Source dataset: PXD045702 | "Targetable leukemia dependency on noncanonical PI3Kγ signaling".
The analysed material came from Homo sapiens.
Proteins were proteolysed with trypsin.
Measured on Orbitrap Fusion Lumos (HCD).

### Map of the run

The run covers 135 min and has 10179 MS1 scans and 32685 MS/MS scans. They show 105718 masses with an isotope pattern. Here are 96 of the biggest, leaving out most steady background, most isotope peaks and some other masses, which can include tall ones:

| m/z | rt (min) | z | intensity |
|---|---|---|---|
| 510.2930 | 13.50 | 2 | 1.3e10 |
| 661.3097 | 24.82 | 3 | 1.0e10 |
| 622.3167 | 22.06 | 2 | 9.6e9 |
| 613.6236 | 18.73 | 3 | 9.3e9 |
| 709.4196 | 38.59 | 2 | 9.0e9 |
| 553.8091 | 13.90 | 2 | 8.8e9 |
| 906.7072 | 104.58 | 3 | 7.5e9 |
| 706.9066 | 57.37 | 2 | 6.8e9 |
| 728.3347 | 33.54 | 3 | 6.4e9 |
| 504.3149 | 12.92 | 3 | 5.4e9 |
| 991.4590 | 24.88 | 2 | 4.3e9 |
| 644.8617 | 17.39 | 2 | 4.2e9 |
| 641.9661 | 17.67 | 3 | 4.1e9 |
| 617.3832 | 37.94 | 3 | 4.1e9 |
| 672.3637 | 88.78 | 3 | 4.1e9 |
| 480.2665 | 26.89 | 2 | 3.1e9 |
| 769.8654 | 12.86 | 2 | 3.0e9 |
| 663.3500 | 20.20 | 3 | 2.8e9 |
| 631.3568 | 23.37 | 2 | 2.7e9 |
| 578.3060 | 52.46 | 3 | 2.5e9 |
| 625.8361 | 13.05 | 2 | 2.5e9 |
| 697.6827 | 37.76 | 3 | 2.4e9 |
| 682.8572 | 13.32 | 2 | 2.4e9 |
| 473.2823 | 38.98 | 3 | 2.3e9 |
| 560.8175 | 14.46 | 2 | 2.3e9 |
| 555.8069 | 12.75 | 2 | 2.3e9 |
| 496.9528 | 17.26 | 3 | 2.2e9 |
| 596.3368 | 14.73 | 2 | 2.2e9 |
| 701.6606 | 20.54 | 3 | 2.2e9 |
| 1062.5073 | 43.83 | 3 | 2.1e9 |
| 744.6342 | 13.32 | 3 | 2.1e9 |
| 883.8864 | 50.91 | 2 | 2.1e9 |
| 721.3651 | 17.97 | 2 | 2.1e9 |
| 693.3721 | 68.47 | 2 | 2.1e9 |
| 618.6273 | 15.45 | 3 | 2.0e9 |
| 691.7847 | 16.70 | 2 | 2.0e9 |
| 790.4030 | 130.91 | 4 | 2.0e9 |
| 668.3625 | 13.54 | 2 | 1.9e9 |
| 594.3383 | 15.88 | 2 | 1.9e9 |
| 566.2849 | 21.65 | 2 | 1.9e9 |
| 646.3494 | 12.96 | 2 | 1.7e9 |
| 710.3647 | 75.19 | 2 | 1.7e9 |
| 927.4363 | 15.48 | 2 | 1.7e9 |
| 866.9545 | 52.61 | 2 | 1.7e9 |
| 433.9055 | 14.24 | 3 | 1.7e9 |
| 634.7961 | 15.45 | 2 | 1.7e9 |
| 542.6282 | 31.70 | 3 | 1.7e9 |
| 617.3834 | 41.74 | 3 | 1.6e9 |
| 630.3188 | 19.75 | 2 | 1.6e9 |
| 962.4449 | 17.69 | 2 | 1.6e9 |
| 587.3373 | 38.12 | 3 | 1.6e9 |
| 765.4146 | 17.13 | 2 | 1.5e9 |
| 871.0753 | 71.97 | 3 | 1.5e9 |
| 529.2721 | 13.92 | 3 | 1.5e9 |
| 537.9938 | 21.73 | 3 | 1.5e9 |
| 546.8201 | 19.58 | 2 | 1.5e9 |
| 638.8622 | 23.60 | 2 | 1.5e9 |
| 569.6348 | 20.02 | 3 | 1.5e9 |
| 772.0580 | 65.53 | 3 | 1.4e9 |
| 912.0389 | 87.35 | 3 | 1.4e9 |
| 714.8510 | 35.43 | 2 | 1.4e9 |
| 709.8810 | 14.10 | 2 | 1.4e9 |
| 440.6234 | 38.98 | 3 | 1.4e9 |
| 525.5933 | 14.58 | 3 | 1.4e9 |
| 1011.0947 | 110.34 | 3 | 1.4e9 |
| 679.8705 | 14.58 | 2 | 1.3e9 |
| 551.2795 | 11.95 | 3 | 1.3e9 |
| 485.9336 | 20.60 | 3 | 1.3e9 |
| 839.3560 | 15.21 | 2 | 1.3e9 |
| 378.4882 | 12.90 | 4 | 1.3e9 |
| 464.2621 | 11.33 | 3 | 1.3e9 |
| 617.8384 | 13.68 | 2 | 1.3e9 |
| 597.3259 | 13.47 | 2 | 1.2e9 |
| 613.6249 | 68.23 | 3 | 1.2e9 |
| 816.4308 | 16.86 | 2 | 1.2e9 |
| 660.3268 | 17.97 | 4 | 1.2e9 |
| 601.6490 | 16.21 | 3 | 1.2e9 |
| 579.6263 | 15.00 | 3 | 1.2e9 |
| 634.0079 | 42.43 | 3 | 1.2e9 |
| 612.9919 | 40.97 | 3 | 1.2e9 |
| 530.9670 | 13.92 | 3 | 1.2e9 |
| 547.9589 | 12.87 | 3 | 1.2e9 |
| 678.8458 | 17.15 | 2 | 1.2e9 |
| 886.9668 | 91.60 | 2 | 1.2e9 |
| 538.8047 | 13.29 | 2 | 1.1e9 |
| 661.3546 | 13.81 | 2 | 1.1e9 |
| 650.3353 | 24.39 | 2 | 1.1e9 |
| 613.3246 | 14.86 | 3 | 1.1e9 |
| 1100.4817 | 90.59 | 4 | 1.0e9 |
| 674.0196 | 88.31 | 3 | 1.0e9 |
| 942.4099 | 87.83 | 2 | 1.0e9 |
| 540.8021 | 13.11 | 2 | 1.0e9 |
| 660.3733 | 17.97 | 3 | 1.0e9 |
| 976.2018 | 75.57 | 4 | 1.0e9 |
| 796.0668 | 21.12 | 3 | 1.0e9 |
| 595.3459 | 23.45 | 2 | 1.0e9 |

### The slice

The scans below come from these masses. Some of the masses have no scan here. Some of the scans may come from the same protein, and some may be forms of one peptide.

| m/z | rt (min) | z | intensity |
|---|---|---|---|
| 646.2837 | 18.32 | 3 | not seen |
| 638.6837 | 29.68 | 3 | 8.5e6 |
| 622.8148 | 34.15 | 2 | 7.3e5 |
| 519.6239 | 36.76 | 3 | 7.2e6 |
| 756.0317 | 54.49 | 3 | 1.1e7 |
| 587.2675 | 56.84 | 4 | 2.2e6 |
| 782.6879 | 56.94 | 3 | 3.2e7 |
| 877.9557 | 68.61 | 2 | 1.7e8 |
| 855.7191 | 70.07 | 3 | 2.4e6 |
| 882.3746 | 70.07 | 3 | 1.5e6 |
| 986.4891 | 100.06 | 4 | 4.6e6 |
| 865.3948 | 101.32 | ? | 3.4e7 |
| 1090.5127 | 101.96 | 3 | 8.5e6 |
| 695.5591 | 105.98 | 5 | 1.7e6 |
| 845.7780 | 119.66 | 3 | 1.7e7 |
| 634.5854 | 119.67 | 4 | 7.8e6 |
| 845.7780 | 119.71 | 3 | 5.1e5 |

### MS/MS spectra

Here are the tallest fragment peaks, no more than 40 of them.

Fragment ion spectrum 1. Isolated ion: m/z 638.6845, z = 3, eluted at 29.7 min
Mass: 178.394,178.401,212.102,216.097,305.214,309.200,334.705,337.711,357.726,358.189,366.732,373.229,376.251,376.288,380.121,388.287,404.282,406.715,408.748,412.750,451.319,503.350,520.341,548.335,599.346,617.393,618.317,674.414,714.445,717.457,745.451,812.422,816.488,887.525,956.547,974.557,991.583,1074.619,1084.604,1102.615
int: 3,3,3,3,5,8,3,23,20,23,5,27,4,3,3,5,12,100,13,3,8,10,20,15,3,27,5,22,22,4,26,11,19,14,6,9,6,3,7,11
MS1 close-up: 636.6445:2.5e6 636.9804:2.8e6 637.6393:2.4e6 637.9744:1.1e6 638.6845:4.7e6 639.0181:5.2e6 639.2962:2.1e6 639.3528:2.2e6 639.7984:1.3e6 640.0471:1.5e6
Likeliest peptide: (tmtpro)-VVNGAAASQPPS(ph)K(tmtpro)
Estimated confidence: 99%
Identified fragments:
int. SQ: 216.097
whole tag: 305.214
y3-H3PO4^2+: 309.200
y4-H3PO4^2+: 357.726
y3^2+: 358.189
a1: 376.288
b1: 404.282
y4^2+: 406.715
y1: 451.319
b2: 503.350
y2-H3PO4: 520.341
b3: 617.393
y2: 618.317
b4: 674.414
y4-H3PO4: 714.445
a5: 717.457
b5: 745.451
y4: 812.422
b6: 816.488
b7: 887.525
b8-H2O: 956.547
b8: 974.557
a9: 1074.619
b9-H2O: 1084.604
b9: 1102.615

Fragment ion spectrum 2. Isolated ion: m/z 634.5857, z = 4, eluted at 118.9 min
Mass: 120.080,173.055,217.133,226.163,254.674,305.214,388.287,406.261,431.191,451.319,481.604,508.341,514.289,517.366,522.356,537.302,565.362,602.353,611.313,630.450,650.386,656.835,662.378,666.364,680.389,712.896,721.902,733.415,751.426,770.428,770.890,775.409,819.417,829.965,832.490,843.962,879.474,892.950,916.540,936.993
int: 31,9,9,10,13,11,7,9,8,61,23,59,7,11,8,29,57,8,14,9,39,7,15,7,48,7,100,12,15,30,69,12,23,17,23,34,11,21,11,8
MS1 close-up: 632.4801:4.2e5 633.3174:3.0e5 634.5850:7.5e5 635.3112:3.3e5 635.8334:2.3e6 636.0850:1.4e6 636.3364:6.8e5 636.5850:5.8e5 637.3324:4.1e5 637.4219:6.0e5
Likeliest peptide: (tmtpro)-TMIIS(ph)PERLDPFADGGK(tmtpro)
Estimated confidence: 99%
Identified fragments:
immonium F: 120.080
int. DG: 173.055
y1^2+: 226.163
y2^2+: 254.674
whole tag: 305.214
b1: 406.261
int. DPFA: 431.191
y1: 451.319
y2: 508.341
b2: 537.302
y3: 565.362
int. PERLD: 611.313
b3: 650.386
b8^2+: 656.835
y4-H2O: 662.378
y4: 680.389
b10-H3PO4^2+: 721.902
y5-H2O: 733.415
y5: 751.426
b11-H3PO4^2+: 770.428
b10^2+: 770.890
b11^2+: 819.417
b5-H3PO4: 832.490
b12-H3PO4^2+: 843.962
b13-H3PO4^2+: 879.474
b12^2+: 892.950
b14-H3PO4^2+: 936.993

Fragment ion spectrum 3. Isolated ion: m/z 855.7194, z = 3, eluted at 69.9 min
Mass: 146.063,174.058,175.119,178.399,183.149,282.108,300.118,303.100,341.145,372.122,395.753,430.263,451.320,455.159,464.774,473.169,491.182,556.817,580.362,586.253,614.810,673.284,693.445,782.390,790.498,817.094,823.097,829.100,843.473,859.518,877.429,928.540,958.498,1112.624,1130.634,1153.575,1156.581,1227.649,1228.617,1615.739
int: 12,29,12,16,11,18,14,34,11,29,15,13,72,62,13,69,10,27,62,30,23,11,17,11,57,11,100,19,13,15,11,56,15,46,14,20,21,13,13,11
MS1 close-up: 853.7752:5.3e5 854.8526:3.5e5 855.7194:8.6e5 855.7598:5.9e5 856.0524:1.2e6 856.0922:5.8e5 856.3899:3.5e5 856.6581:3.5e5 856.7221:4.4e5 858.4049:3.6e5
Likeliest peptide: (ac)-MESTLSASNMQDPSSS(ph)PLEK(tmtpro)
Estimated confidence: 90%
Identified fragments:
a1: 146.063
b1: 174.058
int. DPS-H2O: 282.108
int. DPS: 300.118
b2: 303.100
int. QDP: 341.145
b3-H2O: 372.122
y4^2+: 395.753
y5-H3PO4^2+: 430.263
y1: 451.320
b4-H2O: 473.169
b4: 491.182
y2: 580.362
b5-H2O: 586.253
y8^2+: 614.810
b6-H2O: 673.284
y3: 693.445
y4: 790.498
y5-H3PO4: 859.518
y8-H3PO4: 1130.634
y8: 1228.617

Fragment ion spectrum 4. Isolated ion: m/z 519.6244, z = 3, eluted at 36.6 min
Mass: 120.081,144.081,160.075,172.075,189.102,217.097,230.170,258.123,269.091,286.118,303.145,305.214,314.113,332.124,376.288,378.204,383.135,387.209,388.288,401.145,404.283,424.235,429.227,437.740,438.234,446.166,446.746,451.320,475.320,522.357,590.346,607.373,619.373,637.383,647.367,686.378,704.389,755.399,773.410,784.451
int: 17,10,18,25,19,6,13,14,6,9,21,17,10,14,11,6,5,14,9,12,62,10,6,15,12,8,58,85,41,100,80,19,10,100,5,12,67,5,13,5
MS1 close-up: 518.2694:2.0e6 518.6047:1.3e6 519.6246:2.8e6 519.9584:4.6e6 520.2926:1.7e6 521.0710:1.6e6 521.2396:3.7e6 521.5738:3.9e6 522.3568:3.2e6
Likeliest peptide: (tmtpro)-VADNS(-h2o)FDAK(tmtpro)
Estimated confidence: 90%
Identified fragments:
immonium F: 120.081
int. S(-h2o)F-CO: 189.102
int. S(-h2o)F: 217.097
whole tag: 305.214
int. S(-h2o)FD-H2O: 314.113
int. S(-h2o)FD: 332.124
a1: 376.288
b1: 404.283
int. DNS(-h2o)F: 446.166
y1: 451.320
b2: 475.320
y2: 522.357
b3: 590.346
y3-H2O: 619.373
y3: 637.383
b4-H2O: 686.378
b4: 704.389
b5-H2O: 755.399
b5: 773.410
y4: 784.451

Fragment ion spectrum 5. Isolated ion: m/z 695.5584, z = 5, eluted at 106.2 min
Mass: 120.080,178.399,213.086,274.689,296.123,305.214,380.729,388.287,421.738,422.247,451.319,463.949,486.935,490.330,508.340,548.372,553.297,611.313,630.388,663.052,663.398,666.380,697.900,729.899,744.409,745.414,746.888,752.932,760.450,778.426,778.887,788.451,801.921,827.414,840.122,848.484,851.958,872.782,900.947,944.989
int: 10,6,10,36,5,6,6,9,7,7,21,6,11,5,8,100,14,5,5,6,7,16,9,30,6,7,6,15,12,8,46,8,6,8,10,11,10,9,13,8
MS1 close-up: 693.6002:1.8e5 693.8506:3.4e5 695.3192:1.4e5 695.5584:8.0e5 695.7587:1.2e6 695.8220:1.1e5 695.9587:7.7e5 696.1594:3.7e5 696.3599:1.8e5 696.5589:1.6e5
Likeliest peptide: (tmtpro)-TM(ox)IIS(ph)PERLDPFADGGK(tmtpro)T(ph)PDPK(tmtpro)
Estimated confidence: 99%
Identified fragments:
immonium F: 120.080
int. DP: 213.086
y2^2+: 274.689
whole tag: 305.214
y4^2+: 380.729
y5-H3PO4^2+: 422.247
y1: 451.319
int. GK(tmtpro): 490.330
y2: 548.372
b2: 553.297
int. PERLD: 611.313
y3: 663.398
b3: 666.380
b10-H3PO4^2+: 729.899
y8^2+: 744.409
y9-H3PO4^2+: 752.932
y4: 760.450
b11-H3PO4^2+: 778.426
b10^2+: 778.887
y10-H3PO4^2+: 788.451
y9^2+: 801.921
b11^2+: 827.414
b5-H3PO4: 848.484
b12-H3PO4^2+: 851.958
b12^2+: 900.947
b14-H3PO4^2+: 944.989

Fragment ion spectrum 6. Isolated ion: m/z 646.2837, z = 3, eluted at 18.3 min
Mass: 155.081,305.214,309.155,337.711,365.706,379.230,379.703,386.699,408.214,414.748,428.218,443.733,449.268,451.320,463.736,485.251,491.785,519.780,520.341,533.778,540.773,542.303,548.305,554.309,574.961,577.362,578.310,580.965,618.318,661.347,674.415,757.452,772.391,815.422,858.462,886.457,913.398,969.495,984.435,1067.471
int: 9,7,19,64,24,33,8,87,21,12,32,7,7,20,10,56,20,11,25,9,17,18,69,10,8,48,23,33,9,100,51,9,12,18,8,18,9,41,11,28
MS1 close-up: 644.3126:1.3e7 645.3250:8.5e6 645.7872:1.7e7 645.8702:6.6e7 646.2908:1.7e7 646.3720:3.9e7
Likeliest peptide: (tmtpro)-GSET(ph)PGAT(ph)PGS(ph)K(tmtpro)
Estimated confidence: 99%
Identified fragments:
int. PG: 155.081
whole tag: 305.214
y4-H3PO4^2+: 337.711
y4^2+: 386.699
y5-H3PO4^2+: 428.218
b2: 449.268
y1: 451.320
y6-H3PO4^2+: 463.736
y2-H3PO4: 520.341
y8-H3PO4^2+: 540.773
y3-H3PO4: 577.362
b3: 578.310
y2: 618.318
b4-H3PO4: 661.347
y4-H3PO4: 674.415
y4: 772.391
b6-H3PO4: 815.422
b7-H3PO4: 886.457
b6: 913.398
b7: 984.435
b8-H3PO4: 1067.471

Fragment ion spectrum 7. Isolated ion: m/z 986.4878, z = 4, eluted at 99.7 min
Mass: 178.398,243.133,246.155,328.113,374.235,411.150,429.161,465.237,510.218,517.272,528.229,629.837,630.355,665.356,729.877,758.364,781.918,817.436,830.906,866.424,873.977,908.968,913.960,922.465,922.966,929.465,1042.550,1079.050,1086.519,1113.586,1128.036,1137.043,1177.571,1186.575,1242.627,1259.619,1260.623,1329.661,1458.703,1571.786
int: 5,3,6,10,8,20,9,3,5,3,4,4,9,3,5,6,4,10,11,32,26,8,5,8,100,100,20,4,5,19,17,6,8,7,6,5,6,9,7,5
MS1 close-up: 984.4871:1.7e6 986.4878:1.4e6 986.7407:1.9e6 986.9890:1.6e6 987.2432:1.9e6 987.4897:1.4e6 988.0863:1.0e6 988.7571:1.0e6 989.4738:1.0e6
Likeliest peptide: (tmtpro)-S(ph)PGK(tmtpro)AEAESDALPDDTVIESEALPSDIAAEAR
Estimated confidence: 99%
Identified fragments:
int. IE: 243.133
y2: 246.155
int. PDD: 328.113
int. PDDT: 429.161
y9^2+: 465.237
y5: 517.272
int. PDDTV: 528.229
b6^2+: 629.837
y6: 630.355
b7^2+: 665.356
b8^2+: 729.877
b10-H3PO4^2+: 781.918
b11-H3PO4^2+: 817.436
b10^2+: 830.906
b11^2+: 866.424
b12-H3PO4^2+: 873.977
b12-H2O^2+: 913.960
b12^2+: 922.966
y9: 929.465
y10: 1042.550
b15^2+: 1086.519
y11: 1113.586
b16-H2O^2+: 1128.036
b16^2+: 1137.043
b17-H2O^2+: 1177.571
b17^2+: 1186.575
y12: 1242.627
y13: 1329.661
y14: 1458.703
y15: 1571.786

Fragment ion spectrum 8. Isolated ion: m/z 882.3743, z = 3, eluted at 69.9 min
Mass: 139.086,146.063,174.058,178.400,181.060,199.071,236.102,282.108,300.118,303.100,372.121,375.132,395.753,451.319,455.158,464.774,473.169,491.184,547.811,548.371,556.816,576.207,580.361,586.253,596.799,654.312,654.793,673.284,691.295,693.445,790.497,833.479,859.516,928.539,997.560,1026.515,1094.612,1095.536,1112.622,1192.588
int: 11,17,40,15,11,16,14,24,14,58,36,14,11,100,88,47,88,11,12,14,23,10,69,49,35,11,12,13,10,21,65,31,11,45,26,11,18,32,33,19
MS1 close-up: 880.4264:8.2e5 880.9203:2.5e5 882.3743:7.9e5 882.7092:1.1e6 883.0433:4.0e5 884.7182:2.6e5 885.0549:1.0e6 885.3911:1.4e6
Compared with scan 3, this peptide measures about 79.96 Da heavier. Shared peaks include scan 3's b1, b2, b4, y1, y2, y3, y4 and y4^2+. Moved by the same mass, divided by the ion's charge: that scan's y8^2+ to 654.793.
Likeliest peptide: (ac)-MESTLSASNMQDPSS(ph)S(ph)PLEK(tmtpro)
Estimated confidence: 80%
Runners-up: (ac)-MESTLSASNMQDPS(ph)SS(ph)PLEK(tmtpro), probability 15%
The fragments leave the site open.
Identified fragments, taking the likeliest candidate:
a1: 146.063
b1: 174.058
int. DPS-H2O: 282.108
int. DPS: 300.118
b2: 303.100
b3-H2O: 372.121
int. MQD: 375.132
y4^2+: 395.753
y1: 451.319
b4-H2O: 473.169
b4: 491.184
y2: 580.361
b5-H2O: 586.253
y8^2+: 654.793
b6-H2O: 673.284
b6: 691.295
y3: 693.445
y4: 790.497
y5-H3PO4: 859.516
y6-H3PO4: 1026.515

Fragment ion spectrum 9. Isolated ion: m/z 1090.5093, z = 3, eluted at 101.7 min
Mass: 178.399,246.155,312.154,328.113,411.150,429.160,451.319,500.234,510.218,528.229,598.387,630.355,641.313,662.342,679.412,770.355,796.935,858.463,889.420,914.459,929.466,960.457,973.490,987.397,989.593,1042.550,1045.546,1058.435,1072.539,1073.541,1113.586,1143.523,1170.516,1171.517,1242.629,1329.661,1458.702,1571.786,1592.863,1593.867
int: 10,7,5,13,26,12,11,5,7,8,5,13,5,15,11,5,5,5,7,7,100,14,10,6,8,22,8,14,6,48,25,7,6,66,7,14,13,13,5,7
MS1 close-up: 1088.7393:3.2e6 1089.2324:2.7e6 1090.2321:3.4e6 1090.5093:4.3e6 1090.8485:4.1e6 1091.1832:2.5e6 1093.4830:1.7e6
Compared with scan 7, the neutral mass is about 673.42 Da lighter. The peaks in common include scan 7's y6, y9, y10, y11, y12, y13, y14 and y15.
Likeliest peptide: (tmtpro)-AEAES(ph)DALPDDTVIESEALPSDIAAEAR
Estimated confidence: 90%
Identified fragments:
y2: 246.155
int. PDD: 328.113
int. PDDT: 429.160
int. PDDTV: 528.229
y6: 630.355
int. PDDTVI: 641.313
b6-H3PO4: 889.420
y9: 929.466
b7-H3PO4: 960.457
b6: 987.397
y10: 1042.550
b7: 1058.435
b8-H3PO4: 1073.541
y11: 1113.586
a8: 1143.523
b8: 1171.517
y12: 1242.629
y13: 1329.661
y14: 1458.702
y15: 1571.786

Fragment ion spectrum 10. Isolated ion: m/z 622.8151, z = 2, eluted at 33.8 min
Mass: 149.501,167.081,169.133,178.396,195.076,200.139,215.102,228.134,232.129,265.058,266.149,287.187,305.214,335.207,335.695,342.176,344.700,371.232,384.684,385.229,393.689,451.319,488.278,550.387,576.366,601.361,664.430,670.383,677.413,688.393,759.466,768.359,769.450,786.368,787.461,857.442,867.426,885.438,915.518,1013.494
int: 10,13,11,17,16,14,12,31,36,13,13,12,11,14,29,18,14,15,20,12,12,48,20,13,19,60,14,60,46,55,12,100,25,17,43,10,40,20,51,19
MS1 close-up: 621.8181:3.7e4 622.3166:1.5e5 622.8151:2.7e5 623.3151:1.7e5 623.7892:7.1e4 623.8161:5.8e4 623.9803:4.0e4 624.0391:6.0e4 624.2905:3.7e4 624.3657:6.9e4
Likeliest peptide: (tmtpro)-GGS(ph)ISVQVN
Estimated confidence: 99%
Identified fragments:
int. VQ-CO: 200.139
y2-NH3: 215.102
int. VQ: 228.134
y2: 232.129
whole tag: 305.214
y3-H2O: 342.176
b3-H3PO4: 488.278
b4-H3PO4: 601.361
b5-H3PO4: 688.393
b5-H2O: 768.359
b5: 786.368
b6-H3PO4: 787.461
a6: 857.442
b6-H2O: 867.426
b6: 885.438
b7-H3PO4: 915.518
b7: 1013.494

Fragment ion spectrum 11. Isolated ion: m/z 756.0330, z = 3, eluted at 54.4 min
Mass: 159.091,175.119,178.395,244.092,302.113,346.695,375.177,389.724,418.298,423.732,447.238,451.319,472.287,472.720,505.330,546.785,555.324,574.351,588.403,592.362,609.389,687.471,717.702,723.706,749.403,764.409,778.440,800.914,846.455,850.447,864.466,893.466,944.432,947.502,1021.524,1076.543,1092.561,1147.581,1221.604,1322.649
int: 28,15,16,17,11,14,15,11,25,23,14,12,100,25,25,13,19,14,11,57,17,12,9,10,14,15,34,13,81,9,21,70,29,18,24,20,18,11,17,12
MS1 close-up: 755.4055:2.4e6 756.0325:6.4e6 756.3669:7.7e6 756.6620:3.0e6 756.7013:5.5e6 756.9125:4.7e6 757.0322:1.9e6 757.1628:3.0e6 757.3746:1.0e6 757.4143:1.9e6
Likeliest peptide: (tmtpro)-LSSWDQAETPGHT(ph)PSLR
Estimated confidence: 99%
Identified fragments:
immonium W: 159.091
y1: 175.119
int. DQ: 244.092
int. WD: 302.113
y6-H3PO4^2+: 346.695
b1: 418.298
y8-H3PO4^2+: 423.732
y4: 472.287
y8^2+: 472.720
b2: 505.330
y5-H3PO4: 555.324
b3-H2O: 574.351
b3: 592.362
y7-H3PO4: 749.403
b4: 778.440
y8-H3PO4: 846.455
b5: 893.466
y8: 944.432
y9-H3PO4: 947.502
b6: 1021.524
y10-H3PO4: 1076.543
b7: 1092.561
y11-H3PO4: 1147.581
b8: 1221.604
b9: 1322.649

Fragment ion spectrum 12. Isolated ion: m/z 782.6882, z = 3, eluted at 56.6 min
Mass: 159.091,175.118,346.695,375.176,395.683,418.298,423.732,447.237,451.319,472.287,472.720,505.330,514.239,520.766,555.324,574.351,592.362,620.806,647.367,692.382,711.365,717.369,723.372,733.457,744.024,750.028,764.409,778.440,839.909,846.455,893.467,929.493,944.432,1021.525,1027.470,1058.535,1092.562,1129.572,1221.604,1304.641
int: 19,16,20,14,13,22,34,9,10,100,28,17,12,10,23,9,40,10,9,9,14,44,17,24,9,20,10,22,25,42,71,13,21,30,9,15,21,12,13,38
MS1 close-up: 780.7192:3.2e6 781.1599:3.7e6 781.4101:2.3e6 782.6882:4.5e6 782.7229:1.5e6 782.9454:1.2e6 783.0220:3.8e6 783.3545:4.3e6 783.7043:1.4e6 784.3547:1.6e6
Against scan 11, this peptide measures about 79.97 Da heavier. Shared peaks include scan 11's b5, b6, b7, b8, y1, y4, y8 and y8^2+.
Likeliest peptide: (tmtpro)-LSSWDQAET(ph)PGHT(ph)PSLR
Estimated confidence: 99%
Identified fragments:
immonium W: 159.091
y1: 175.118
y6-H3PO4^2+: 346.695
y6^2+: 395.683
b1: 418.298
y8-H3PO4^2+: 423.732
y4: 472.287
y8^2+: 472.720
b2: 505.330
y9-H3PO4^2+: 514.239
y5-H3PO4: 555.324
b3-H2O: 574.351
b3: 592.362
y6-H3PO4: 692.382
precursor-H3PO4^3+: 750.028
b4: 778.440
y8-H3PO4: 846.455
b5: 893.467
y8: 944.432
b6: 1021.525
y9-H3PO4: 1027.470
b7: 1092.562
b8: 1221.604
b9-H3PO4: 1304.641

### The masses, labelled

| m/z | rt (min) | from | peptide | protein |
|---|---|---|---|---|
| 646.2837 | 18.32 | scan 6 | (tmtpro)-GSET(ph)PGAT(ph)PGS(ph)K(tmtpro) | SF3B1 |
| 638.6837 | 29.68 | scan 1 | (tmtpro)-VVNGAAASQPPS(ph)K(tmtpro) | SF3B1 |
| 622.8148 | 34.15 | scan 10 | (tmtpro)-GGS(ph)ISVQVN | NOLC1 |
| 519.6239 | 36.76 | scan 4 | (tmtpro)-VADNS(-h2o)FDAK(tmtpro) | NOLC1 |
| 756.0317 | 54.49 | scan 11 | (tmtpro)-LSSWDQAETPGHT(ph)PSLR | SF3B1 |
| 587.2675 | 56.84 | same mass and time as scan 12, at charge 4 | (tmtpro)-LSSWDQAET(ph)PGHT(ph)PSLR | SF3B1 |
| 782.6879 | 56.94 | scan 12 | (tmtpro)-LSSWDQAET(ph)PGHT(ph)PSLR | SF3B1 |
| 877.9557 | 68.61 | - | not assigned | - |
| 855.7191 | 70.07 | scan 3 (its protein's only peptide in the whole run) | (ac)-MESTLSASNMQDPSSS(ph)PLEK(tmtpro) | SFMBT2 (rests on one peptide) |
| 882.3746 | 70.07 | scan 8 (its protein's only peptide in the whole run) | (ac)-MESTLSASNMQDPSS(ph)S(ph)PLEK(tmtpro) (site uncertain) | SFMBT2 (rests on one peptide) |
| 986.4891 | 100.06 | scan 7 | (tmtpro)-S(ph)PGK(tmtpro)AEAESDALPDDTVIESEALPSDIAAEAR | DDX24 |
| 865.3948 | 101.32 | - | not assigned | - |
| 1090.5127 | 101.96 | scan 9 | (tmtpro)-AEAES(ph)DALPDDTVIESEALPSDIAAEAR | DDX24 |
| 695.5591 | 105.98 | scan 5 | (tmtpro)-TM(ox)IIS(ph)PERLDPFADGGK(tmtpro)T(ph)PDPK(tmtpro) | SF3B1 |
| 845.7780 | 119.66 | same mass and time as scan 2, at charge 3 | (tmtpro)-TMIIS(ph)PERLDPFADGGK(tmtpro) | SF3B1 |
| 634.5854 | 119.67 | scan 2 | (tmtpro)-TMIIS(ph)PERLDPFADGGK(tmtpro) | SF3B1 |
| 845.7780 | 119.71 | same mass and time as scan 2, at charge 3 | (tmtpro)-TMIIS(ph)PERLDPFADGGK(tmtpro) | SF3B1 |

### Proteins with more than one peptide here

- Scans 1, 2, 5, 6, 11 and 12: 5 peptides of Splicing factor 3B subunit 1 (SF3B1, O75533). These scans cover residues 125-146, 183-195, 215-231 and 241-252 of its 1304 residues.
- Scans 4 and 10: 2 peptides of Nucleolar and coiled-body phosphoprotein 1 (NOLC1, Q14978). These scans cover residues 639-647 and 684-692 of its 699 residues.
- Scans 7 and 9: 2 peptides of ATP-dependent RNA helicase DDX24 (DDX24, Q9GZR7). These scans cover residues 287-318 of its 859 residues.